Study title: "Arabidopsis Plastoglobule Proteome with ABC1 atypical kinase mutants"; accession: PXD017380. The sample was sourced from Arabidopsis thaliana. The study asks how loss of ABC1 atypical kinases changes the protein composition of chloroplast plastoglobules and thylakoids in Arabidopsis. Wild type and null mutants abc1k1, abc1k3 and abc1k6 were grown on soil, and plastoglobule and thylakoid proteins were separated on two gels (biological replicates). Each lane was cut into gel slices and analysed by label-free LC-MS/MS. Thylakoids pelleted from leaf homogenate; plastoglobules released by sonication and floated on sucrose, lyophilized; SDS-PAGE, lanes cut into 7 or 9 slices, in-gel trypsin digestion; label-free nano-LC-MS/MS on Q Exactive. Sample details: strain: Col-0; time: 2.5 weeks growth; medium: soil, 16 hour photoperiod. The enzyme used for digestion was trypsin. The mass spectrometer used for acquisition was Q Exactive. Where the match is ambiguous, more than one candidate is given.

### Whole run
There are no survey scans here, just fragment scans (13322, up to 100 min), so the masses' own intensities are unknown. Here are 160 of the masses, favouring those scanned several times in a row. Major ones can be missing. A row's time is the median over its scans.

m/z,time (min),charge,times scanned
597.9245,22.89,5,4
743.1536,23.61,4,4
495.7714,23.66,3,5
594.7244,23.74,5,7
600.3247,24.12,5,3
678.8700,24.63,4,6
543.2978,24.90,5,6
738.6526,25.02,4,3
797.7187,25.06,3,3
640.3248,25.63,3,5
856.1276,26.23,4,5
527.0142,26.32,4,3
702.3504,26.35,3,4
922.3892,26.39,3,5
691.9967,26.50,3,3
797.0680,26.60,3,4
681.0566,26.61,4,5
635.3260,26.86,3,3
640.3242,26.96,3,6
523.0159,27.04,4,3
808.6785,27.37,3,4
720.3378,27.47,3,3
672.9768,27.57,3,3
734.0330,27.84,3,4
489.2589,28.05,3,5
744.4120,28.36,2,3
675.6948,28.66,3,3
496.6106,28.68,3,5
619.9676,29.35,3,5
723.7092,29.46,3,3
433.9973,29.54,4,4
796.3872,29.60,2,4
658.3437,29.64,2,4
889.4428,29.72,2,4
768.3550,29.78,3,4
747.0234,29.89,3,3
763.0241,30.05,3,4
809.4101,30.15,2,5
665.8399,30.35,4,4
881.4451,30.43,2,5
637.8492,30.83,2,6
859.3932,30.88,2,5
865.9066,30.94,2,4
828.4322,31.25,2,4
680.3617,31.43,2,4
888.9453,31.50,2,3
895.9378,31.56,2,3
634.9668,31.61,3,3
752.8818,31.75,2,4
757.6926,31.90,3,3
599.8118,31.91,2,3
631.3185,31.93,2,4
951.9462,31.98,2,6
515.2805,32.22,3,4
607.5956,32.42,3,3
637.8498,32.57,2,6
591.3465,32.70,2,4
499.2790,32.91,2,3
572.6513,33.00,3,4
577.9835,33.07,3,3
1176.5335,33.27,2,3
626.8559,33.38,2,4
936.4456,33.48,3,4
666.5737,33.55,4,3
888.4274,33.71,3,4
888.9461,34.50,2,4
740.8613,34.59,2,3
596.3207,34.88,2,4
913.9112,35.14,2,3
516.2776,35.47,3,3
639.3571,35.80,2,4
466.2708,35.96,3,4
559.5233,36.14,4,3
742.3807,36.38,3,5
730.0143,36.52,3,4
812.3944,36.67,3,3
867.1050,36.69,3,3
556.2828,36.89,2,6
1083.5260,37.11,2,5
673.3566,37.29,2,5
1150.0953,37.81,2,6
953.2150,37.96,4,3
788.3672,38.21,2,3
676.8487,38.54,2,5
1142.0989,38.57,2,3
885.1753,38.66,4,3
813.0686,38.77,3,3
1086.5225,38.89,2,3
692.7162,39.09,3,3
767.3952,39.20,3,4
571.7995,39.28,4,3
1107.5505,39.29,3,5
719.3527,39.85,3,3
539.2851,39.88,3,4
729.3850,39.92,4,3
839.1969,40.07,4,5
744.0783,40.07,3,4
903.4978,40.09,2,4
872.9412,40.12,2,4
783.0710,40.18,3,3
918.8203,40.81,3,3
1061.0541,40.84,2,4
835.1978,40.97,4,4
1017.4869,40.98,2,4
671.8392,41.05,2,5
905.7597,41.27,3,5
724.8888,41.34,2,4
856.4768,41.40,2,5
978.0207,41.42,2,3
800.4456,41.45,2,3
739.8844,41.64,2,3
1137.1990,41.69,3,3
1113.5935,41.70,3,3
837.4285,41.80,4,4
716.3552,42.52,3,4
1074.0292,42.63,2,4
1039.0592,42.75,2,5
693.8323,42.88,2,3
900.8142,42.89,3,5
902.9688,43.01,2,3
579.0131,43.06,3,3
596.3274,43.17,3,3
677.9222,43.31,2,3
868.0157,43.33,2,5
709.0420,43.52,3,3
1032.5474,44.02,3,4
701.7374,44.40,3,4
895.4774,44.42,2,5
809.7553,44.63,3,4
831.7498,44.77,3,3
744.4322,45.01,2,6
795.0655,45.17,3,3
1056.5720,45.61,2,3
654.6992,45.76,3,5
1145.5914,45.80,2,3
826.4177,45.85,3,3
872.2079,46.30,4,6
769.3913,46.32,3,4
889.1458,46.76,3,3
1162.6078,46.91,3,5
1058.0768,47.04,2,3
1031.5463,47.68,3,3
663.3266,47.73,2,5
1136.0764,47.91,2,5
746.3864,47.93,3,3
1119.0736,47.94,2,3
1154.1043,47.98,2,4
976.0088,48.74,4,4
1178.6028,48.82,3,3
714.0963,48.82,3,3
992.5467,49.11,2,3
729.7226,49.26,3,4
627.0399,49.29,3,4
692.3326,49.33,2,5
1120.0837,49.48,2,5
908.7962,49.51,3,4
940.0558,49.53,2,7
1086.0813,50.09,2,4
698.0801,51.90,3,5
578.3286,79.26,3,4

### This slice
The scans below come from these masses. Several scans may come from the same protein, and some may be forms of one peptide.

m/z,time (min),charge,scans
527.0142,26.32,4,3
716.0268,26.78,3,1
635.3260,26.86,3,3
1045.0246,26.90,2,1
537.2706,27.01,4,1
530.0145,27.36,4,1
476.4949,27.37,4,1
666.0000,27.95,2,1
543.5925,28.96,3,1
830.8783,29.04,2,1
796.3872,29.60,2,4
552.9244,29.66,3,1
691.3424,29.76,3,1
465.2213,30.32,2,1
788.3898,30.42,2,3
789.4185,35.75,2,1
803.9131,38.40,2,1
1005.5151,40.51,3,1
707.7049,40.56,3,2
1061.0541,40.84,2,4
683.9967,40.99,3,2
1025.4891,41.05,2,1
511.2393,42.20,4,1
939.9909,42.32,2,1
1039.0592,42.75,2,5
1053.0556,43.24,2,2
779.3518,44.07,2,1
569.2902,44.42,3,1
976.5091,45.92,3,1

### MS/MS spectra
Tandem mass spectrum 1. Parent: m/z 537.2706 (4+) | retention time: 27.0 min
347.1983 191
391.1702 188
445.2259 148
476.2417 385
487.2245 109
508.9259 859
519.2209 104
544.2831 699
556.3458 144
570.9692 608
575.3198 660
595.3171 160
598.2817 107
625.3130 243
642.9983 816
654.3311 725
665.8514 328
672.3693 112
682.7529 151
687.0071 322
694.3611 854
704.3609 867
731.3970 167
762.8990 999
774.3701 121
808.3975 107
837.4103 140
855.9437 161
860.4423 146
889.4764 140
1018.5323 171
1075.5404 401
Call: ANSYSVHGAALGEK[+57.0215]EVEATR
Conf.: 0.75
Alternative assignments: nothing close
Annotation:
347.1983 191 y3
391.1702 188 ?
445.2259 148 ?
476.2417 385 y4
487.2245 109 ?
508.9259 859 y14^3
519.2209 104 ?
544.2831 699 ?
556.3458 144 ?
570.9692 608 y16^3
575.3198 660 y5
595.3171 160 ?
598.2817 107 ?
625.3130 243 y17^3
642.9983 816 ?
654.3311 725 y18^3
665.8514 328 y12^2
672.3693 112 ?
682.7529 151 ?
687.0071 322 ?
694.3611 854 y13^2
704.3609 867 y6
731.3970 167 ?
762.8990 999 y14^2
774.3701 121 ?
808.3975 107 ?
837.4103 140 ?
855.9437 161 y16^2
860.4423 146 ?
889.4764 140 y7
1018.5323 171 y8
1075.5404 401 y9

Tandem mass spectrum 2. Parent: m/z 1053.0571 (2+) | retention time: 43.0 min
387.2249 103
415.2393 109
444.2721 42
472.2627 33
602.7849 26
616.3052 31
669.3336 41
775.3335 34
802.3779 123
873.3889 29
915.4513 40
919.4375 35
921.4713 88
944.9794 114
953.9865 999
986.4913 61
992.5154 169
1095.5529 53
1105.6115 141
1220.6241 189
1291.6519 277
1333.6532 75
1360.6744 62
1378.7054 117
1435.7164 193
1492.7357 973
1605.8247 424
Call: VVPGFLGGSADLAS[+27.9949]SNMTLLK
Conf.: 0.35
Alternative assignments: VVPGFLGGSADLASS[+27.9949]NMTLLK (prob. 0.35); VVPGFLGGSADLASSNMT[+27.9949]LLK (prob. 0.15)
Positional isomers that this scan does not fully resolve.
Annotation for the leading candidate:
387.2249 103 ?
415.2393 109 ?
444.2721 42 ?
472.2627 33 ?
602.7849 26 ?
616.3052 31 ?
669.3336 41 ?
775.3335 34 ?
802.3779 123 ?
873.3889 29 ?
915.4513 40 ?
919.4375 35 ?
921.4713 88 y8
944.9794 114 y19-18^2
953.9865 999 y19^2
986.4913 61 ?
992.5154 169 y9
1095.5529 53 ?
1105.6115 141 y10
1220.6241 189 y11
1291.6519 277 y12
1333.6532 75 ?
1360.6744 62 y13-18
1378.7054 117 y13
1435.7164 193 y14
1492.7357 973 y15
1605.8247 424 y16

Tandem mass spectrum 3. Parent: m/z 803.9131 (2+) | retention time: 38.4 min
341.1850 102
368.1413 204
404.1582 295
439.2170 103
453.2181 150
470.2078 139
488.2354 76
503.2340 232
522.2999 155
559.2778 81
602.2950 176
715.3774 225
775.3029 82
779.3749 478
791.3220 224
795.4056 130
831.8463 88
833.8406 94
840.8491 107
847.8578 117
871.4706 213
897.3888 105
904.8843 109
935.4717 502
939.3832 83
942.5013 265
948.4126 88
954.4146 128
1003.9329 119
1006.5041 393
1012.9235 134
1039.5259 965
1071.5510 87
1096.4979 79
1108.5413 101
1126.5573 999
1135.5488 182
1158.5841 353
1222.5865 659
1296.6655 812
Call: ISALSEAGVIYVM[+15.9949]TH
Conf.: 0.85
Alternative assignments: ISALSEAGVIYVMTH[+15.9949] (prob. 0.10)
Positional isomers that this scan does not fully resolve.
Annotation for the leading candidate:
341.1850 102 ?
368.1413 204 ?
404.1582 295 y3
439.2170 103 ?
453.2181 150 ?
470.2078 139 ?
488.2354 76 ?
503.2340 232 y4
522.2999 155 ?
559.2778 81 y10-18^2
602.2950 176 y5-64
715.3774 225 y6-64
775.3029 82 ?
779.3749 478 y6
791.3220 224 ?
795.4056 130 precursor-17^2
831.8463 88 ?
833.8406 94 ?
840.8491 107 ?
847.8578 117 ?
871.4706 213 y8-64
897.3888 105 ?
904.8843 109 ?
935.4717 502 y8
939.3832 83 ?
942.5013 265 y9-64
948.4126 88 ?
954.4146 128 ?
1003.9329 119 ?
1006.5041 393 y9
1012.9235 134 ?
1039.5259 965 ?
1071.5510 87 y10-64
1096.4979 79 ?
1108.5413 101 ?
1126.5573 999 ?
1135.5488 182 y10
1158.5841 353 y11-64
1222.5865 659 y11
1296.6655 812 ?

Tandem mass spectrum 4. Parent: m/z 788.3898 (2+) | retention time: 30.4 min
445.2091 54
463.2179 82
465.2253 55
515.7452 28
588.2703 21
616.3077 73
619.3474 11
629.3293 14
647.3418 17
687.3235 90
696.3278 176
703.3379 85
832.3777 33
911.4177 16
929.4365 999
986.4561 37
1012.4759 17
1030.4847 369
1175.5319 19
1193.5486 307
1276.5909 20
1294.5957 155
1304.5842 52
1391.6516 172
Call: ALPTYTPESPGDATR
Conf.: 0.99
Alternative assignments: nothing close
Annotation:
445.2091 54 y4-17
463.2179 82 internal-PTYT
465.2253 55 y9^2
515.7452 28 y10^2
588.2703 21 y11-18^2
616.3077 73 y6
619.3474 11 a6
629.3293 14 b6-18
647.3418 17 b6
687.3235 90 y13-18^2
696.3278 176 y13^2
703.3379 85 y7
832.3777 33 y8
911.4177 16 y9-18
929.4365 999 y9
986.4561 37 ?
1012.4759 17 y10-18
1030.4847 369 y10
1175.5319 19 y11-18
1193.5486 307 y11
1276.5909 20 y12-18
1294.5957 155 y12
1304.5842 52 ?
1391.6516 172 y13

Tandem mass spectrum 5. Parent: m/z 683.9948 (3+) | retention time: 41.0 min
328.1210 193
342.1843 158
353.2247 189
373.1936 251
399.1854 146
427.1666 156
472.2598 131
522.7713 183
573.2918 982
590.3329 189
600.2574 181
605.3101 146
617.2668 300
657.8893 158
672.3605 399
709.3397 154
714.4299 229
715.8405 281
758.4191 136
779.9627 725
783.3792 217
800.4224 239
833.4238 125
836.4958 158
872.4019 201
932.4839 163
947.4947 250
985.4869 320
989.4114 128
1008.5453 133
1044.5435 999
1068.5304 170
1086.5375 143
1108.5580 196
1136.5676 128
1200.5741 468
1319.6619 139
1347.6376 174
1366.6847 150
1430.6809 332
Call: NNLGW[+31.9898]PYEPFQVPDDVK
Conf.: 0.40
Alternative assignments: nothing close
Annotation:
328.1210 193 ?
342.1843 158 b3
353.2247 189 ?
373.1936 251 ?
399.1854 146 ?
427.1666 156 ?
472.2598 131 internal-PFQV
522.7713 183 y9^2
573.2918 982 y5
590.3329 189 ?
600.2574 181 ?
605.3101 146 ?
617.2668 300 b5
657.8893 158 ?
672.3605 399 y6
709.3397 154 ?
714.4299 229 ?
715.8405 281 ?
758.4191 136 ?
779.9627 725 ?
783.3792 217 ?
800.4224 239 y7
833.4238 125 ?
836.4958 158 ?
872.4019 201 ?
932.4839 163 ?
947.4947 250 y8
985.4869 320 ?
989.4114 128 b8-17
1008.5453 133 ?
1044.5435 999 y9
1068.5304 170 ?
1086.5375 143 ?
1108.5580 196 ?
1136.5676 128 ?
1200.5741 468 ?
1319.6619 139 ?
1347.6376 174 ?
1366.6847 150 ?
1430.6809 332 ?

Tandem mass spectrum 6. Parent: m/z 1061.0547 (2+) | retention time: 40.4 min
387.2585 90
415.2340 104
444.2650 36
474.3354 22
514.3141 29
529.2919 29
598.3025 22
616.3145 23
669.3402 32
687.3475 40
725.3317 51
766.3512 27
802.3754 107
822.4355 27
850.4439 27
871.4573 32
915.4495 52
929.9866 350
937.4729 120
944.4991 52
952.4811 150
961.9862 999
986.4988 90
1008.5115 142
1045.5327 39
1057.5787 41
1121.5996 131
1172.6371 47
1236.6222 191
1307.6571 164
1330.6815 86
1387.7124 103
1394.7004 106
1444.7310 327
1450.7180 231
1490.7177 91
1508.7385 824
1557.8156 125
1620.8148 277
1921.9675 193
Call: VVPGFLGGSADLASS[+27.9949]NM[+15.9949]TLLK
Conf.: 0.60
Alternative assignments: VVPGFLGGSADLAS[+27.9949]SNM[+15.9949]TLLK (prob. 0.25)
Positional isomers that this scan does not fully resolve.
Annotation for the leading candidate:
387.2585 90 ?
415.2340 104 internal-PGFL
444.2650 36 ?
474.3354 22 y4
514.3141 29 ?
529.2919 29 ?
598.3025 22 ?
616.3145 23 ?
669.3402 32 ?
687.3475 40 ?
725.3317 51 ?
766.3512 27 ?
802.3754 107 ?
822.4355 27 ?
850.4439 27 y7
871.4573 32 ?
915.4495 52 ?
929.9866 350 y19-64^2
937.4729 120 y8
944.4991 52 ?
952.4811 150 ?
961.9862 999 y19^2
986.4988 90 ?
1008.5115 142 y9
1045.5327 39 ?
1057.5787 41 ?
1121.5996 131 y10
1172.6371 47 ?
1236.6222 191 y11
1307.6571 164 y12
1330.6815 86 ?
1387.7124 103 y14-64
1394.7004 106 y13
1444.7310 327 y15-64
1450.7180 231 ?
1490.7177 91 y15-18
1508.7385 824 y15
1557.8156 125 y16-64
1620.8148 277 ?
1921.9675 193 ?

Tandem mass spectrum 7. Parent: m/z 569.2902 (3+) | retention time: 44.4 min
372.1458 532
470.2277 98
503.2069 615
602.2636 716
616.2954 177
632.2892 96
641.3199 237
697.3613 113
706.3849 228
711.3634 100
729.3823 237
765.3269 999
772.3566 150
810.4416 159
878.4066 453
Call: ISALSEAGVIYVMTHD
Conf.: 0.90
Alternative assignments: nothing close
Annotation:
372.1458 532 ?
470.2277 98 ?
503.2069 615 ?
602.2636 716 y5
616.2954 177 ?
632.2892 96 ?
641.3199 237 ?
697.3613 113 ?
706.3849 228 ?
711.3634 100 b8-18
729.3823 237 b8
765.3269 999 y6
772.3566 150 ?
810.4416 159 b9-18
878.4066 453 y7

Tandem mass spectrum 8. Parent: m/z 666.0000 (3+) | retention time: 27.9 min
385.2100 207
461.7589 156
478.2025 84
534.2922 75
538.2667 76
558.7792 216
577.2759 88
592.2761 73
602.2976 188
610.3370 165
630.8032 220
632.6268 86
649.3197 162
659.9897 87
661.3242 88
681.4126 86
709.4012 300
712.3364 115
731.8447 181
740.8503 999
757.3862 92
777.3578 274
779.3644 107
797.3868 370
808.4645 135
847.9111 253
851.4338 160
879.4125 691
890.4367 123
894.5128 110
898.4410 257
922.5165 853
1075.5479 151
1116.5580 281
Call: VTTTIGYGSPNKANSYSVH
Conf.: 0.99
Alternative assignments: nothing close
Annotation:
385.2100 207 b4-18
461.7589 156 ?
478.2025 84 ?
534.2922 75 ?
538.2667 76 ?
558.7792 216 y10^2
577.2759 88 ?
592.2761 73 y5
602.2976 188 y11^2
610.3370 165 ?
630.8032 220 y12^2
632.6268 86 ?
649.3197 162 ?
659.9897 87 precursor-18^3
661.3242 88 ?
681.4126 86 ?
709.4012 300 ?
712.3364 115 y13^2
731.8447 181 y14-18^2
740.8503 999 y14^2
757.3862 92 ?
777.3578 274 y7
779.3644 107 ?
797.3868 370 y15^2
808.4645 135 ?
847.9111 253 y16^2
851.4338 160 ?
879.4125 691 ?
890.4367 123 ?
894.5128 110 ?
898.4410 257 y17^2
922.5165 853 ?
1075.5479 151 ?
1116.5580 281 y10

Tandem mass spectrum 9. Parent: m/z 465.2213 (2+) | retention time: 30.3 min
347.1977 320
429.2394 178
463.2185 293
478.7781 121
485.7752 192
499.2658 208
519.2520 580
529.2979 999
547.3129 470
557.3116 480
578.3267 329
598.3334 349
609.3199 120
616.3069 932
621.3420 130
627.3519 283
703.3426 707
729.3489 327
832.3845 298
Relative to scan 4, the neutral mass is about 646.34 Da lighter. Recurring here: that scan's y6, y7 and y8.
Call: PESPGDATR
Conf.: 0.99
Alternative assignments: nothing close
Annotation:
347.1977 320 y3
429.2394 178 ?
463.2185 293 ?
478.7781 121 ?
485.7752 192 ?
499.2658 208 ?
519.2520 580 y5
529.2979 999 ?
547.3129 470 ?
557.3116 480 ?
578.3267 329 ?
598.3334 349 ?
609.3199 120 ?
616.3069 932 y6
621.3420 130 ?
627.3519 283 ?
703.3426 707 y7
729.3489 327 ?
832.3845 298 y8

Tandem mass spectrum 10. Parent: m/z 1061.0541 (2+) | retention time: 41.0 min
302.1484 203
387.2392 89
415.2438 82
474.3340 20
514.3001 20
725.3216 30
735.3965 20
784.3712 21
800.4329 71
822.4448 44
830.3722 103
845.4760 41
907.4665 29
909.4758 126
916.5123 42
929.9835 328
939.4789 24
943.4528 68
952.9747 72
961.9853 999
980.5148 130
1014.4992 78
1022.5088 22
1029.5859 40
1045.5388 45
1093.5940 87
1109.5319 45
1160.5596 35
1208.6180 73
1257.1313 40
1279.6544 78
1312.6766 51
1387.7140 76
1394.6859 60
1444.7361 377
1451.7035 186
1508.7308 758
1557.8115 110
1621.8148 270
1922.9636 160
Call: VVPGFLGGS[+27.9949]ADLASSNM[+15.9949]TLLK
Conf.: 0.90
Alternative assignments: nothing close
Annotation:
302.1484 203 internal-PGF
387.2392 89 ?
415.2438 82 ?
474.3340 20 y4
514.3001 20 ?
725.3216 30 ?
735.3965 20 y6
784.3712 21 ?
800.4329 71 ?
822.4448 44 y7
830.3722 103 ?
845.4760 41 y8-64
907.4665 29 ?
909.4758 126 y8
916.5123 42 y9-64
929.9835 328 y19-64^2
939.4789 24 ?
943.4528 68 ?
952.9747 72 y19-18^2
961.9853 999 y19^2
980.5148 130 y9
1014.4992 78 ?
1022.5088 22 ?
1029.5859 40 ?
1045.5388 45 ?
1093.5940 87 y10
1109.5319 45 ?
1160.5596 35 ?
1208.6180 73 y11
1257.1313 40 ?
1279.6544 78 y12
1312.6766 51 ?
1387.7140 76 y14-64
1394.6859 60 y13
1444.7361 377 y15-64
1451.7035 186 y14
1508.7308 758 y15
1557.8115 110 y16-64
1621.8148 270 y16
1922.9636 160 y19

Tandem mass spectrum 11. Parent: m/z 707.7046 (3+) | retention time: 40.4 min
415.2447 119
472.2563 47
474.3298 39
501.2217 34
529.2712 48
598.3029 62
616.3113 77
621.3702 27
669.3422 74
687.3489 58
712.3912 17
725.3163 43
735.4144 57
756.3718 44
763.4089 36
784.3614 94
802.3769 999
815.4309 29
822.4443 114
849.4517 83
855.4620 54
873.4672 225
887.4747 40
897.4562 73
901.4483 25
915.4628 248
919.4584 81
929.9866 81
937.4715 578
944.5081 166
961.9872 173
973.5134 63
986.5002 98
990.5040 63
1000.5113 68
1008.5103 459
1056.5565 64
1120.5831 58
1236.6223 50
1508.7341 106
Same neutral mass as scan 10, in a different charge state. A modification may sit on another residue here, which would move the fragments between the two sites. Recurring here: scan 10's y4, y7, y15 and y19^2.
Call: VVPGFLGGSADLAS[+27.9949]SNM[+15.9949]TLLK
Conf.: 0.85
Alternative assignments: nothing close
Annotation:
415.2447 119 ?
472.2563 47 internal-PGFLG
474.3298 39 y4
501.2217 34 ?
529.2712 48 ?
598.3029 62 ?
616.3113 77 ?
621.3702 27 y5
669.3422 74 ?
687.3489 58 ?
712.3912 17 ?
725.3163 43 ?
735.4144 57 y6
756.3718 44 ?
763.4089 36 ?
784.3614 94 ?
802.3769 999 ?
815.4309 29 ?
822.4443 114 y7
849.4517 83 ?
855.4620 54 ?
873.4672 225 y8-64
887.4747 40 ?
897.4562 73 ?
901.4483 25 ?
915.4628 248 ?
919.4584 81 y8-18
929.9866 81 y19-64^2
937.4715 578 y8
944.5081 166 y9-64
961.9872 173 y19^2
973.5134 63 ?
986.5002 98 ?
990.5040 63 y9-18
1000.5113 68 b11
1008.5103 459 y9
1056.5565 64 ?
1120.5831 58 ?
1236.6223 50 y11
1508.7341 106 y15

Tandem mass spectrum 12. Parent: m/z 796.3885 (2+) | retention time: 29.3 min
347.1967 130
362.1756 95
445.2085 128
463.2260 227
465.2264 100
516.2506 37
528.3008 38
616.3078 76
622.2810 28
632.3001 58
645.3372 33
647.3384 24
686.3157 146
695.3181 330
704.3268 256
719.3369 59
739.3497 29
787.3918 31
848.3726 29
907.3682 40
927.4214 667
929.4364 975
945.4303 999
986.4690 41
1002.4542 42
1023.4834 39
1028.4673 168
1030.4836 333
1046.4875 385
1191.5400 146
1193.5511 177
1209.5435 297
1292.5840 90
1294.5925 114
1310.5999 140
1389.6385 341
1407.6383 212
Relative to scan 4, the neutral mass is about 16.00 Da heavier. The peaks in common include scan 4's b6. Moved by the same mass: that scan's y6 to 632.3001, y7 to 719.3369, y8 to 848.3726, y9 to 945.4303, y10 to 1046.4875.
Call: ALPTYTPESP[+15.9949]GDATR
Conf.: 0.65
Alternative assignments: nothing close
Annotation:
347.1967 130 ?
362.1756 95 ?
445.2085 128 y4-17
463.2260 227 ?
465.2264 100 ?
516.2506 37 ?
528.3008 38 ?
616.3078 76 ?
622.2810 28 ?
632.3001 58 y6
645.3372 33 ?
647.3384 24 b6
686.3157 146 ?
695.3181 330 y13-18^2
704.3268 256 y13^2
719.3369 59 y7
739.3497 29 ?
787.3918 31 precursor-18^2
848.3726 29 y8
907.3682 40 ?
927.4214 667 y9-18
929.4364 975 ?
945.4303 999 y9
986.4690 41 ?
1002.4542 42 ?
1023.4834 39 ?
1028.4673 168 y10-18
1030.4836 333 ?
1046.4875 385 y10
1191.5400 146 y11-18
1193.5511 177 ?
1209.5435 297 y11
1292.5840 90 y12-18
1294.5925 114 ?
1310.5999 140 y12
1389.6385 341 y13-18
1407.6383 212 y13

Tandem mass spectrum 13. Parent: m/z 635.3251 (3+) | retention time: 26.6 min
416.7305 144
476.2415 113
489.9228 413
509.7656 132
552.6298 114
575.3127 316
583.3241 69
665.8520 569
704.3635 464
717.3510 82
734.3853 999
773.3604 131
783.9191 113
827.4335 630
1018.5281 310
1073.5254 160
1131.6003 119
Call: SYSVHGAALGEKEVEATR
Conf.: 0.99
Alternative assignments: nothing close
Annotation:
416.7305 144 y7^2
476.2415 113 y4
489.9228 413 ?
509.7656 132 y9^2
552.6298 114 ?
575.3127 316 y5
583.3241 69 ?
665.8520 569 y13^2
704.3635 464 y6
717.3510 82 ?
734.3853 999 y14^2
773.3604 131 b8
783.9191 113 y15^2
827.4335 630 y16^2
1018.5281 310 y9
1073.5254 160 ?
1131.6003 119 y10

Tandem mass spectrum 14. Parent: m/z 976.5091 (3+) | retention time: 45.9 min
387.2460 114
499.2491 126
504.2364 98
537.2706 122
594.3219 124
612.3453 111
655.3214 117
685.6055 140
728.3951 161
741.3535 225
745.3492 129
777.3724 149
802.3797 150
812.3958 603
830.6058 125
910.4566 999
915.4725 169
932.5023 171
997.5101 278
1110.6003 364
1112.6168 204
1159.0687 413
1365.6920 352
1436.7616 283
Call: VVPGFLGGSADLASSNMTLLK[+57.0215]AFGDFQK
Conf.: 0.40
Alternative assignments: nothing close
Annotation:
387.2460 114 ?
499.2491 126 y8^2
504.2364 98 ?
537.2706 122 y4
594.3219 124 ?
612.3453 111 y10^2
655.3214 117 ?
685.6055 140 ?
728.3951 161 y12^2
741.3535 225 y6
745.3492 129 ?
777.3724 149 ?
802.3797 150 ?
812.3958 603 y7
830.6058 125 ?
910.4566 999 y26^3
915.4725 169 ?
932.5023 171 ?
997.5101 278 y8
1110.6003 364 y9
1112.6168 204 ?
1159.0687 413 ?
1365.6920 352 ?
1436.7616 283 ?

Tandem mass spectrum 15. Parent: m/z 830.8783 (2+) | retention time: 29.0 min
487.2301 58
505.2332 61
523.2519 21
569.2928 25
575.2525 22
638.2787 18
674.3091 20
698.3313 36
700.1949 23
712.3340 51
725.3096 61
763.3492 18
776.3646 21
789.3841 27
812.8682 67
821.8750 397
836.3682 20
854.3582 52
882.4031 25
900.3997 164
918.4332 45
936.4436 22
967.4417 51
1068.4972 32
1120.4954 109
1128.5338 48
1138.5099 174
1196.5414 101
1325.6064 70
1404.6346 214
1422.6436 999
Call: HTPEGATLESDW[+31.9898]SAK
Conf.: 0.85
Alternative assignments: nothing close
Annotation:
487.2301 58 ?
505.2332 61 y4-18
523.2519 21 y4
569.2928 25 internal-PEGATL
575.2525 22 b6-18
638.2787 18 y5
674.3091 20 ?
698.3313 36 ?
700.1949 23 ?
712.3340 51 ?
725.3096 61 y6
763.3492 18 ?
776.3646 21 ?
789.3841 27 b8-18
812.8682 67 ?
821.8750 397 precursor-18^2
836.3682 20 ?
854.3582 52 y7
882.4031 25 ?
900.3997 164 ?
918.4332 45 b9-18
936.4436 22 b9
967.4417 51 y8
1068.4972 32 y9
1120.4954 109 b11-18
1128.5338 48 ?
1138.5099 174 b11
1196.5414 101 y11
1325.6064 70 y12
1404.6346 214 y13-18
1422.6436 999 y13

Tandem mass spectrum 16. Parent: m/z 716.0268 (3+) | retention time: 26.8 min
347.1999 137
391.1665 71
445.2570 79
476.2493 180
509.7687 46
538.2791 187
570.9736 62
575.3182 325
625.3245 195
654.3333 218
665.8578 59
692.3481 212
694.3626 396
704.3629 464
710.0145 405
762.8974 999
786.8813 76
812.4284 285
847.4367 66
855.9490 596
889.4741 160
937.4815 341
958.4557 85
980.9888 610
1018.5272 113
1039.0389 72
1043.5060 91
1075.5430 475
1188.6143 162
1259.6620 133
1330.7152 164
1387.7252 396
Against scan 13, this peptide measures about 242.11 Da heavier. Shared peaks include scan 13's y4, y5 and y6.
Call: ANSYSVHGAALGEK[+57.0215]EVEATR
Conf.: 0.90
Alternative assignments: nothing close
Annotation:
347.1999 137 y3
391.1665 71 ?
445.2570 79 ?
476.2493 180 y4
509.7687 46 y8^2
538.2791 187 y9^2
570.9736 62 ?
575.3182 325 y5
625.3245 195 y17^3
654.3333 218 y18^3
665.8578 59 y12^2
692.3481 212 y19^3
694.3626 396 y13^2
704.3629 464 y6
710.0145 405 precursor-18^3
762.8974 999 y14^2
786.8813 76 ?
812.4284 285 y15^2
847.4367 66 y16-17^2
855.9490 596 y16^2
889.4741 160 y7
937.4815 341 y17^2
958.4557 85 b10
980.9888 610 y18^2
1018.5272 113 y8
1039.0389 72 ?
1043.5060 91 ?
1075.5430 475 y9
1188.6143 162 y10
1259.6620 133 y11
1330.7152 164 y12
1387.7252 396 y13

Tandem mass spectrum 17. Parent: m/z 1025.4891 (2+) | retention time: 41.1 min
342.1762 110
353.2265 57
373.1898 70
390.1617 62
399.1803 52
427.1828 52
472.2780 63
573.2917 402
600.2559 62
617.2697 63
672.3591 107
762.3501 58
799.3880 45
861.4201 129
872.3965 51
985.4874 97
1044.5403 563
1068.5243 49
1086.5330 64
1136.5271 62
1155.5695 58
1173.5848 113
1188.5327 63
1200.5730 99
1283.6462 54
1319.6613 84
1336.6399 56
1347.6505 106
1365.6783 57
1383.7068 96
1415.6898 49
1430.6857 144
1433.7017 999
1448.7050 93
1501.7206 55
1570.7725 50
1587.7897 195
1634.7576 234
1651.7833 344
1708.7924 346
Call: NNLGW[+31.9898]PYEPFQVPDDVK
Conf.: 0.90
Alternative assignments: nothing close
Annotation:
342.1762 110 b3
353.2265 57 ?
373.1898 70 internal-PFQ
390.1617 62 ?
399.1803 52 ?
427.1828 52 internal-VPDD
472.2780 63 ?
573.2917 402 y5
600.2559 62 ?
617.2697 63 b5
672.3591 107 y6
762.3501 58 internal-PYEPFQ
799.3880 45 ?
861.4201 129 ?
872.3965 51 ?
985.4874 97 ?
1044.5403 563 y9
1068.5243 49 ?
1086.5330 64 ?
1136.5271 62 ?
1155.5695 58 y10-18
1173.5848 113 y10
1188.5327 63 ?
1200.5730 99 ?
1283.6462 54 ?
1319.6613 84 ?
1336.6399 56 y11
1347.6505 106 ?
1365.6783 57 ?
1383.7068 96 ?
1415.6898 49 y12-18
1430.6857 144 ?
1433.7017 999 y12
1448.7050 93 ?
1501.7206 55 ?
1570.7725 50 ?
1587.7897 195 ?
1634.7576 234 y13-17
1651.7833 344 y13
1708.7924 346 y14

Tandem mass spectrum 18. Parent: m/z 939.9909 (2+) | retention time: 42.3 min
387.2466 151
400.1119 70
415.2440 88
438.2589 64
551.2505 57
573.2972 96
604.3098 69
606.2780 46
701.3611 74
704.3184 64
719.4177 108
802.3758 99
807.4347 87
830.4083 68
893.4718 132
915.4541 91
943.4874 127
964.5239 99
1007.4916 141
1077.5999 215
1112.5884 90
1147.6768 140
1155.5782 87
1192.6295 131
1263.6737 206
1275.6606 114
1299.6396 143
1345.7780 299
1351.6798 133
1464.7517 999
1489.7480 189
Call: PGFLGGSADLASSNMTLLK
Conf.: 0.90
Alternative assignments: nothing close
Annotation:
387.2466 151 ?
400.1119 70 ?
415.2440 88 ?
438.2589 64 ?
551.2505 57 ?
573.2972 96 ?
604.3098 69 ?
606.2780 46 ?
701.3611 74 ?
704.3184 64 ?
719.4177 108 y6
802.3758 99 b9
807.4347 87 ?
830.4083 68 ?
893.4718 132 y8
915.4541 91 b10
943.4874 127 ?
964.5239 99 y9
1007.4916 141 ?
1077.5999 215 y10
1112.5884 90 ?
1147.6768 140 ?
1155.5782 87 ?
1192.6295 131 y11
1263.6737 206 y12
1275.6606 114 ?
1299.6396 143 ?
1345.7780 299 ?
1351.6798 133 ?
1464.7517 999 y15
1489.7480 189 ?

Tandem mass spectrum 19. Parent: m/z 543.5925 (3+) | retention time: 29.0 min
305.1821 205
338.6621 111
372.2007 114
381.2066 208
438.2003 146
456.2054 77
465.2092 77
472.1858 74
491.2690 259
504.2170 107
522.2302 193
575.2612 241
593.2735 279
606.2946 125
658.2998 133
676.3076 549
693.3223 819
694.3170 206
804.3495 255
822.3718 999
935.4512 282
Against scan 15, the neutral mass is about 31.99 Da lighter. Shifted by that mass: scan 15's y4 to 491.2690, y5 to 606.2946, y6 to 693.3223, y7 to 822.3718, y8 to 935.4512.
Call: HTPEGATLESDWSAK
Conf.: 0.99
Alternative assignments: nothing close
Annotation:
305.1821 205 y3
338.6621 111 b7-18^2
372.2007 114 ?
381.2066 208 ?
438.2003 146 ?
456.2054 77 ?
465.2092 77 b4
472.1858 74 ?
491.2690 259 y4
504.2170 107 b5-18
522.2302 193 b5
575.2612 241 b6-18
593.2735 279 b6
606.2946 125 y5
658.2998 133 ?
676.3076 549 b7-18
693.3223 819 y6
694.3170 206 b7
804.3495 255 y7-18
822.3718 999 y7
935.4512 282 y8

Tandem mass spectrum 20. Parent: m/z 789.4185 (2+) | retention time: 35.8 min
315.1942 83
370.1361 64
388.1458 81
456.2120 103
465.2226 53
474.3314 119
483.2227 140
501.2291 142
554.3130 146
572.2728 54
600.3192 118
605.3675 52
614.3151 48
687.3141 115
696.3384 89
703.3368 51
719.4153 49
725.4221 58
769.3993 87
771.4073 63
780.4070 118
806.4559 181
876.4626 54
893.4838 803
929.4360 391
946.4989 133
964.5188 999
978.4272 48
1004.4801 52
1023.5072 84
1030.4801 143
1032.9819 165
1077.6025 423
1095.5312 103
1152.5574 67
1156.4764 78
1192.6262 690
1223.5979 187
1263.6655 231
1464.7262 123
Compared with scan 18, the neutral mass is about 301.14 Da lighter. Shared peaks include scan 18's y6, y8, y9, y10, y11, y12 and y15. Moved by the same mass: that scan's b9 to 501.2291 (b6 here), b10 to 614.3151 (b7 here).
Call: LGGSADLASSNMTLLK
Conf.: 0.99
Alternative assignments: nothing close
Annotation:
315.1942 83 ?
370.1361 64 ?
388.1458 81 ?
456.2120 103 ?
465.2226 53 ?
474.3314 119 y4
483.2227 140 b6-18
501.2291 142 b6
554.3130 146 ?
572.2728 54 ?
600.3192 118 ?
605.3675 52 y5
614.3151 48 b7
687.3141 115 ?
696.3384 89 ?
703.3368 51 ?
719.4153 49 y6
725.4221 58 ?
769.3993 87 ?
771.4073 63 ?
780.4070 118 precursor-18^2
806.4559 181 y7
876.4626 54 y8-17
893.4838 803 y8
929.4360 391 ?
946.4989 133 y9-18
964.5188 999 y9
978.4272 48 ?
1004.4801 52 ?
1023.5072 84 ?
1030.4801 143 ?
1032.9819 165 ?
1077.6025 423 y10
1095.5312 103 ?
1152.5574 67 ?
1156.4764 78 ?
1192.6262 690 y11
1223.5979 187 ?
1263.6655 231 y12
1464.7262 123 y15

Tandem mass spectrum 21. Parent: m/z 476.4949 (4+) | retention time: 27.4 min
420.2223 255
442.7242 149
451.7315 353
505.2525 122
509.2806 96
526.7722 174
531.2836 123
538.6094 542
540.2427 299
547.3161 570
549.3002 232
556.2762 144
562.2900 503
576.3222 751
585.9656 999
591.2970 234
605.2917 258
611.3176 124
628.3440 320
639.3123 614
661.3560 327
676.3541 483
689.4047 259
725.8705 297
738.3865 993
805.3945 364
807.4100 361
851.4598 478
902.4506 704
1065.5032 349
Call: FAAYEKKYPEEASELK
Conf.: 0.99
Alternative assignments: nothing close
Annotation:
420.2223 255 ?
442.7242 149 y8-18^2
451.7315 353 y8^2
505.2525 122 ?
509.2806 96 ?
526.7722 174 ?
531.2836 123 ?
538.6094 542 y13^3
540.2427 299 ?
547.3161 570 y5
549.3002 232 ?
556.2762 144 ?
562.2900 503 y14^3
576.3222 751 ?
585.9656 999 y15^3
591.2970 234 ?
605.2917 258 b10-18^2
611.3176 124 ?
628.3440 320 ?
639.3123 614 ?
661.3560 327 y11^2
676.3541 483 y6
689.4047 259 ?
725.8705 297 y12^2
738.3865 993 ?
805.3945 364 y7
807.4100 361 y13^2
851.4598 478 ?
902.4506 704 y8
1065.5032 349 y9

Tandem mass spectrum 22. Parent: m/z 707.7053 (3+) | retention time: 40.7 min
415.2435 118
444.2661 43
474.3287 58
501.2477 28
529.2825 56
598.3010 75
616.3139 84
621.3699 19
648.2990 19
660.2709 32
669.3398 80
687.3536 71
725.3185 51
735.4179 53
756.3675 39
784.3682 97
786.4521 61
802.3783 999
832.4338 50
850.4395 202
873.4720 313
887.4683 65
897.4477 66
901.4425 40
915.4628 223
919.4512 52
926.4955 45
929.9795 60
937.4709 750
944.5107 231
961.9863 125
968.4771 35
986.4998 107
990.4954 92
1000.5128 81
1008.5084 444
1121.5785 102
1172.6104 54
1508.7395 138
Call: VVPGFLGGSADLASS[+27.9949]NM[+15.9949]TLLK
Conf.: 0.40
Alternative assignments: nothing close
Annotation:
415.2435 118 ?
444.2661 43 ?
474.3287 58 y4
501.2477 28 ?
529.2825 56 internal-PGFLGG
598.3010 75 ?
616.3139 84 ?
621.3699 19 y5
648.2990 19 ?
660.2709 32 ?
669.3398 80 ?
687.3536 71 ?
725.3185 51 ?
735.4179 53 y6
756.3675 39 ?
784.3682 97 ?
786.4521 61 ?
802.3783 999 ?
832.4338 50 y7-18
850.4395 202 y7
873.4720 313 y8-64
887.4683 65 ?
897.4477 66 ?
901.4425 40 ?
915.4628 223 ?
919.4512 52 y8-18
926.4955 45 ?
929.9795 60 ?
937.4709 750 y8
944.5107 231 y9-64
961.9863 125 y19^2
968.4771 35 ?
986.4998 107 ?
990.4954 92 y9-18
1000.5128 81 b11
1008.5084 444 y9
1121.5785 102 y10
1172.6104 54 ?
1508.7395 138 y15

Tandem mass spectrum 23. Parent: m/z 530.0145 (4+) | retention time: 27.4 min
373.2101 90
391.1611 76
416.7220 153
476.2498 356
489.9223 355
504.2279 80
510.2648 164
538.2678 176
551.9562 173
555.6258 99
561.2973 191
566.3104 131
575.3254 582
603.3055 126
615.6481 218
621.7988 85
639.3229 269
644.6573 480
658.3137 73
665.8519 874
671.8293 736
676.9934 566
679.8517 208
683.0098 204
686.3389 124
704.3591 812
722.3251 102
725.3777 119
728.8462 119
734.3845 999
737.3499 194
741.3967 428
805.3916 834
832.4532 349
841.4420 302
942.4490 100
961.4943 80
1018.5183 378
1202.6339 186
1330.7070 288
Against scan 16, this peptide measures about 29.03 Da lighter. Recurring here: that scan's y4, y5 and y6. Shifted by that mass, divided by the ion's charge: scan 16's y16^2 to 841.4420, y17^3 to 615.6481, y18^3 to 644.6573.
Call: ANSYS[+27.9949]VHGAALGEKEVEATR
Conf.: 0.55
Alternative assignments: ANS[+27.9949]YSVHGAALGEKEVEATR (prob. 0.20); [+27.9949]-ANSYSVHGAALGEKEVEATR (prob. 0.10)
Positional isomers that this scan does not fully resolve.
Annotation for the leading candidate:
373.2101 90 ?
391.1611 76 ?
416.7220 153 y7^2
476.2498 356 y4
489.9223 355 y14^3
504.2279 80 ?
510.2648 164 ?
538.2678 176 ?
551.9562 173 ?
555.6258 99 ?
561.2973 191 y16^3
566.3104 131 y10^2
575.3254 582 y5
603.3055 126 ?
615.6481 218 y17^3
621.7988 85 ?
639.3229 269 ?
644.6573 480 y18^3
658.3137 73 ?
665.8519 874 y13^2
671.8293 736 ?
676.9934 566 ?
679.8517 208 ?
683.0098 204 ?
686.3389 124 y6-18
704.3591 812 y6
722.3251 102 ?
725.3777 119 y14-18^2
728.8462 119 ?
734.3845 999 y14^2
737.3499 194 ?
741.3967 428 ?
805.3916 834 ?
832.4532 349 y7
841.4420 302 y16^2
942.4490 100 ?
961.4943 80 y8
1018.5183 378 y9
1202.6339 186 y11
1330.7070 288 y13

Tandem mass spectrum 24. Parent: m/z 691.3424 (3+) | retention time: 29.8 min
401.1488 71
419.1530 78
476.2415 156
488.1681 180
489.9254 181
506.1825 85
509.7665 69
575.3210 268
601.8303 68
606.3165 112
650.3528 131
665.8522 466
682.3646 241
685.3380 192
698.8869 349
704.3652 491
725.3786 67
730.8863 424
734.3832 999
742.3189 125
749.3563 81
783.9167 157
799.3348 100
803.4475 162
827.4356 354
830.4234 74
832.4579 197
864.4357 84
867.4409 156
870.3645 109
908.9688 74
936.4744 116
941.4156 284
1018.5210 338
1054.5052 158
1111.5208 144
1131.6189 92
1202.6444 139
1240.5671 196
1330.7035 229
Compared with scan 16, the neutral mass is about 74.05 Da lighter. Recurring here: that scan's y4, y5 and y6.
Call: AN[-17.0265]SYSVHGAALGEKEVEATR
Conf.: 0.70
Alternative assignments: nothing close
Annotation:
401.1488 71 b4-18
419.1530 78 b4
476.2415 156 y4
488.1681 180 ?
489.9254 181 ?
506.1825 85 b5
509.7665 69 y9^2
575.3210 268 y5
601.8303 68 y11^2
606.3165 112 y17^3
650.3528 131 ?
665.8522 466 y13^2
682.3646 241 ?
685.3380 192 precursor-18^3
698.8869 349 ?
704.3652 491 y6
725.3786 67 y14-18^2
730.8863 424 ?
734.3832 999 y14^2
742.3189 125 b7
749.3563 81 b15^2
783.9167 157 y15^2
799.3348 100 b8
803.4475 162 ?
827.4356 354 y16^2
830.4234 74 ?
832.4579 197 y7
864.4357 84 ?
867.4409 156 ?
870.3645 109 b9
908.9688 74 y17^2
936.4744 116 ?
941.4156 284 b10
1018.5210 338 y9
1054.5052 158 b11
1111.5208 144 b12
1131.6189 92 y10
1202.6444 139 y11
1240.5671 196 b13
1330.7035 229 y13

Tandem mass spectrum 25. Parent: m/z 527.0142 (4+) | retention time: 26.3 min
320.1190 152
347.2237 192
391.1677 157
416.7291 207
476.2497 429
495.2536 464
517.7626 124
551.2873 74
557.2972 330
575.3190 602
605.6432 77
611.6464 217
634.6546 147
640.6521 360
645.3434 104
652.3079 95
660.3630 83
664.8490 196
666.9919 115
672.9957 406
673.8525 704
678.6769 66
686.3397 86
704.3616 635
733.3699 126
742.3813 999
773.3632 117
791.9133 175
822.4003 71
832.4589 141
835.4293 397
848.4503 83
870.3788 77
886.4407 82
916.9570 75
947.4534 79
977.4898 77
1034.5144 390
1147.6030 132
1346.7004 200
Call: no peptide assigned

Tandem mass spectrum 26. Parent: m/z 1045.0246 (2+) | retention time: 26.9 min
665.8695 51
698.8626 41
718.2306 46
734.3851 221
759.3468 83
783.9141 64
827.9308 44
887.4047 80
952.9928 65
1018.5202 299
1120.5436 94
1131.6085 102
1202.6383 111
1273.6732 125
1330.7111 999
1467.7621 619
Relative to scan 16, this peptide measures about 57.02 Da lighter. Shifted by that mass: that scan's y9 to 1018.5202, y10 to 1131.6085, y11 to 1202.6383, y12 to 1273.6732, y13 to 1330.7111.
Call: ANSYSVHGAALGEKEVEATR
Conf.: 0.90
Alternative assignments: nothing close
Annotation:
665.8695 51 ?
698.8626 41 ?
718.2306 46 ?
734.3851 221 y14^2
759.3468 83 b7
783.9141 64 y15^2
827.9308 44 ?
887.4047 80 b9
952.9928 65 ?
1018.5202 299 y9
1120.5436 94 ?
1131.6085 102 y10
1202.6383 111 y11
1273.6732 125 y12
1330.7111 999 y13
1467.7621 619 y14

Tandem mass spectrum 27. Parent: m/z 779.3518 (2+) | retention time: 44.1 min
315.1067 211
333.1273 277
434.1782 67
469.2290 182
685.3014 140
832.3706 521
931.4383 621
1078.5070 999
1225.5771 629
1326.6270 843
Call: C[+57.0215]ATFFVFTDYMR
Conf.: 0.99
Alternative assignments: nothing close
Annotation:
315.1067 211 ?
333.1273 277 b3
434.1782 67 ?
469.2290 182 y3
685.3014 140 y5
832.3706 521 y6
931.4383 621 y7
1078.5070 999 y8
1225.5771 629 y9
1326.6270 843 y10

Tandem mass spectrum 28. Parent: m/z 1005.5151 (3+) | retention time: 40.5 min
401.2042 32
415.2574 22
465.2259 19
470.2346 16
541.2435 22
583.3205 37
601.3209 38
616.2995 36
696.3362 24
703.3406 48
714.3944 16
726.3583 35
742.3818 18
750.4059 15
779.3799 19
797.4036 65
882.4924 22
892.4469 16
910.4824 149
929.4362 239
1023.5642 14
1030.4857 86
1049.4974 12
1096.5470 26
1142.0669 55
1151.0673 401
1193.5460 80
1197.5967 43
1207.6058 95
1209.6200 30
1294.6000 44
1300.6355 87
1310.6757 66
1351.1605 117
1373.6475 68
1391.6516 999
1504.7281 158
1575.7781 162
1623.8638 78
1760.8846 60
Relative to scan 4, this peptide measures about 1438.76 Da heavier. Shared peaks include that scan's y7, y9, y9^2, y10, y11, y12, y13 and y13^2.
Call: SIITGELPAGWEK[+57.0215]ALPTYTPESPGDATR
Conf.: 0.85
Alternative assignments: nothing close
Annotation:
401.2042 32 internal-ITGE
415.2574 22 b4
465.2259 19 y9^2
470.2346 16 ?
541.2435 22 internal-PAGWE
583.3205 37 ?
601.3209 38 b6
616.2995 36 y6
696.3362 24 y13^2
703.3406 48 y7
714.3944 16 b7
726.3583 35 internal-PAGWEK[+57.0215]
742.3818 18 ?
750.4059 15 ?
779.3799 19 y15-18^2
797.4036 65 ?
882.4924 22 b9
892.4469 16 ?
910.4824 149 ?
929.4362 239 y9
1023.5642 14 ?
1030.4857 86 y10
1049.4974 12 ?
1096.5470 26 ?
1142.0669 55 y21-18^2
1151.0673 401 y21^2
1193.5460 80 y11
1197.5967 43 ?
1207.6058 95 y22^2
1209.6200 30 ?
1294.6000 44 y12
1300.6355 87 y24^2
1310.6757 66 ?
1351.1605 117 y25^2
1373.6475 68 y13-18
1391.6516 999 y13
1504.7281 158 y14
1575.7781 162 y15
1623.8638 78 b15
1760.8846 60 y16

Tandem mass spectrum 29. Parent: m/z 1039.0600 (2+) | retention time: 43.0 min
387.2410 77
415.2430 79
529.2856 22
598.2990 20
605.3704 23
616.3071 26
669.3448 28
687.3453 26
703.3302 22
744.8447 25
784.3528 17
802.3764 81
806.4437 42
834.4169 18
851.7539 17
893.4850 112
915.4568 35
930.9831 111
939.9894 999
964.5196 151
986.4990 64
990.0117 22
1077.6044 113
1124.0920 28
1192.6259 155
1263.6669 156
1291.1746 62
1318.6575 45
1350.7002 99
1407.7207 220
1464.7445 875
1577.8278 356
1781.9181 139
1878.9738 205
Relative to scan 18, the neutral mass is about 198.14 Da heavier. The peaks in common include scan 18's y8, y9, y10, y11, y12 and y15.
Call: VVPGFLGGSADLASSNMTLLK
Conf.: 0.99
Alternative assignments: nothing close
Annotation:
387.2410 77 ?
415.2430 79 ?
529.2856 22 ?
598.2990 20 ?
605.3704 23 y5
616.3071 26 ?
669.3448 28 ?
687.3453 26 ?
703.3302 22 ?
744.8447 25 ?
784.3528 17 ?
802.3764 81 ?
806.4437 42 y7
834.4169 18 ?
851.7539 17 ?
893.4850 112 y8
915.4568 35 ?
930.9831 111 y19-18^2
939.9894 999 y19^2
964.5196 151 y9
986.4990 64 ?
990.0117 22 ?
1077.6044 113 y10
1124.0920 28 ?
1192.6259 155 y11
1263.6669 156 y12
1291.1746 62 ?
1318.6575 45 ?
1350.7002 99 y13
1407.7207 220 y14
1464.7445 875 y15
1577.8278 356 y16
1781.9181 139 y18
1878.9738 205 y19

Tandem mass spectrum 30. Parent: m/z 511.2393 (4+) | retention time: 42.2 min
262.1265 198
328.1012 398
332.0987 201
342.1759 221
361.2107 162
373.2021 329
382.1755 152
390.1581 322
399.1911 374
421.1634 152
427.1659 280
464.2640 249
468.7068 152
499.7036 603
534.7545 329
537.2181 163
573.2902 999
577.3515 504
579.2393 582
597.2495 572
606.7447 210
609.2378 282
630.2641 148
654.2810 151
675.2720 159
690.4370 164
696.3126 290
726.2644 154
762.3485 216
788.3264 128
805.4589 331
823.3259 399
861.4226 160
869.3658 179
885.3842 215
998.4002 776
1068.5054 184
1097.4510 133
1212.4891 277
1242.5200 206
Call: none found

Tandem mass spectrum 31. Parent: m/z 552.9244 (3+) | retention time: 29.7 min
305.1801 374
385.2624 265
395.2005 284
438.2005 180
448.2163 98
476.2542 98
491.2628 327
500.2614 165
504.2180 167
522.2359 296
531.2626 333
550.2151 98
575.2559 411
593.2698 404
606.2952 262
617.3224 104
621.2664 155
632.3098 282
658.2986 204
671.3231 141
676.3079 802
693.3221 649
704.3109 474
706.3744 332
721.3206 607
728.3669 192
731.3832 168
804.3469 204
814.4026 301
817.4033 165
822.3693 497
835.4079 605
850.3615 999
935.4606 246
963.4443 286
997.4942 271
Against scan 19, the neutral mass is about 28.00 Da heavier. Shared peaks include scan 19's b5, b6, y3, y4, y5, y6, y7 and y8.
Call: HTPEGAT[+27.9949]LESDWSAK
Conf.: 0.55
Alternative assignments: HTPEGATLES[+27.9949]DWSAK (prob. 0.05)
Positional isomers that this scan does not fully resolve.
Annotation for the leading candidate:
305.1801 374 y3
385.2624 265 ?
395.2005 284 ?
438.2005 180 ?
448.2163 98 ?
476.2542 98 ?
491.2628 327 y4
500.2614 165 ?
504.2180 167 b5-18
522.2359 296 b5
531.2626 333 ?
550.2151 98 ?
575.2559 411 b6-18
593.2698 404 b6
606.2952 262 y5
617.3224 104 ?
621.2664 155 ?
632.3098 282 ?
658.2986 204 ?
671.3231 141 ?
676.3079 802 y6-17
693.3221 649 y6
704.3109 474 b7-18
706.3744 332 ?
721.3206 607 ?
728.3669 192 ?
731.3832 168 ?
804.3469 204 y7-18
814.4026 301 ?
817.4033 165 b8-18
822.3693 497 y7
835.4079 605 b8
850.3615 999 ?
935.4606 246 y8
963.4443 286 ?
997.4942 271 ?

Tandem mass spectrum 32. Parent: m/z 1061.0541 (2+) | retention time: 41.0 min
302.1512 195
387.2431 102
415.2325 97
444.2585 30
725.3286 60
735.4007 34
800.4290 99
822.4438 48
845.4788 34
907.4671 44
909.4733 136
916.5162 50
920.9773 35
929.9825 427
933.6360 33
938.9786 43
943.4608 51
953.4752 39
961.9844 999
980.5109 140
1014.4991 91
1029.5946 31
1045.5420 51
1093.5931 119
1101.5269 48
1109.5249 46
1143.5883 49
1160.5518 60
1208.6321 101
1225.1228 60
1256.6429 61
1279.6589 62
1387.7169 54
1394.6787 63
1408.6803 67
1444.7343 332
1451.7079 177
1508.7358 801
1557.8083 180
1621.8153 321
The same precursor as scan 10 and at about the same time. The peaks in common include that scan's y10, y11, y12, y13, y14, y15, y16 and y19^2.
Call: VVPGFLGGS[+27.9949]ADLASSNM[+15.9949]TLLK
Conf.: 0.90
Alternative assignments: nothing close
Annotation:
302.1512 195 internal-PGF
387.2431 102 ?
415.2325 97 internal-PGFL
444.2585 30 ?
725.3286 60 ?
735.4007 34 y6
800.4290 99 ?
822.4438 48 y7
845.4788 34 y8-64
907.4671 44 ?
909.4733 136 y8
916.5162 50 y9-64
920.9773 35 ?
929.9825 427 y19-64^2
933.6360 33 ?
938.9786 43 ?
943.4608 51 ?
953.4752 39 y19-17^2
961.9844 999 y19^2
980.5109 140 y9
1014.4991 91 ?
1029.5946 31 y10-64
1045.5420 51 ?
1093.5931 119 y10
1101.5269 48 ?
1109.5249 46 ?
1143.5883 49 ?
1160.5518 60 ?
1208.6321 101 y11
1225.1228 60 ?
1256.6429 61 ?
1279.6589 62 y12
1387.7169 54 y14-64
1394.6787 63 y13
1408.6803 67 ?
1444.7343 332 y15-64
1451.7079 177 y14
1508.7358 801 y15
1557.8083 180 y16-64
1621.8153 321 y16

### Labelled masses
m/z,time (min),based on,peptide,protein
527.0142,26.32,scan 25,unlabelled,-
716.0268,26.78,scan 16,ANSYSVHGAALGEK[+57.0215]EVEATR,TKL-1 (or a close relative)
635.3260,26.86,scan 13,SYSVHGAALGEKEVEATR,TKL-1 (or a close relative)
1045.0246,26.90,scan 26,ANSYSVHGAALGEKEVEATR,TKL-1 (or a close relative)
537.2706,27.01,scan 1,ANSYSVHGAALGEK[+57.0215]EVEATR (uncertain),"TKL-1 (or a close relative), if the peptide is right"
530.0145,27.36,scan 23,ANSYS[+27.9949]VHGAALGEKEVEATR (site uncertain),TKL-1 (or a close relative)
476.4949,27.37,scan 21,FAAYEKKYPEEASELK,TKL-1
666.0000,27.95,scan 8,VTTTIGYGSPNKANSYSVH,TKL-1 (or a close relative)
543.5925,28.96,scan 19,HTPEGATLESDWSAK,TKL-1
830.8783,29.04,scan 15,HTPEGATLESDW[+31.9898]SAK,TKL-1
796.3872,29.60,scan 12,ALPTYTPESP[+15.9949]GDATR (uncertain),"TKL-1, if the peptide is right"
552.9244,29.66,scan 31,HTPEGAT[+27.9949]LESDWSAK (uncertain),"TKL-1, if the peptide is right"
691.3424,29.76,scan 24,AN[-17.0265]SYSVHGAALGEKEVEATR (uncertain),"TKL-1 (or a close relative), if the peptide is right"
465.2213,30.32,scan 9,PESPGDATR,TKL-1
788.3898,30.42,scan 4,ALPTYTPESPGDATR,TKL-1
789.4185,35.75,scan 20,LGGSADLASSNMTLLK,TKL-1
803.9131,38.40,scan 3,ISALSEAGVIYVM[+15.9949]TH (site uncertain),TKL-1 (or a close relative)
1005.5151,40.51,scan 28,SIITGELPAGWEK[+57.0215]ALPTYTPESPGDATR,TKL-1
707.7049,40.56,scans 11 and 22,VVPGFLGGSADLAS[+27.9949]SNM[+15.9949]TLLK,TKL-1
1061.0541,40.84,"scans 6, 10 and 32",VVPGFLGGS[+27.9949]ADLASSNM[+15.9949]TLLK,TKL-1
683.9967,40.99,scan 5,NNLGW[+31.9898]PYEPFQVPDDVK (only a guess),"TKL-1, if the peptide is right"
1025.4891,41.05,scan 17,NNLGW[+31.9898]PYEPFQVPDDVK,TKL-1
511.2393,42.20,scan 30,unlabelled,-
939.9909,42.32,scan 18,PGFLGGSADLASSNMTLLK,TKL-1
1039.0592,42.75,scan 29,VVPGFLGGSADLASSNMTLLK,TKL-1
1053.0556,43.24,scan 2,VVPGFLGGSADLAS[+27.9949]SNMTLLK (site uncertain),TKL-1
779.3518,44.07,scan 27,C[+57.0215]ATFFVFTDYMR,TKL-1 (or a close relative)
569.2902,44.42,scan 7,ISALSEAGVIYVMTHD,TKL-1 (or a close relative)
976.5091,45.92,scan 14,VVPGFLGGSADLASSNMTLLK[+57.0215]AFGDFQK (only a guess),"TKL-1, if the peptide is right"

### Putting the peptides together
- Scans 2, 3, 4, 6, 7, 8, 9, 10, 11, 13, 15, 16, 17, 18, 19, 20, 21, 23, 26, 27, 28, 29 and 32: 15 peptides of Transketolase-1, chloroplastic (TKL-1, Q8RWV0). These scans cover residues 322-370, 376-434, 447-467, 509-520 and 525-540 of its 741 residues. 6 of the peptides could also come from a close relative. Scans 1, 5, 12, 14, 22, 24 and 31 may belong here too.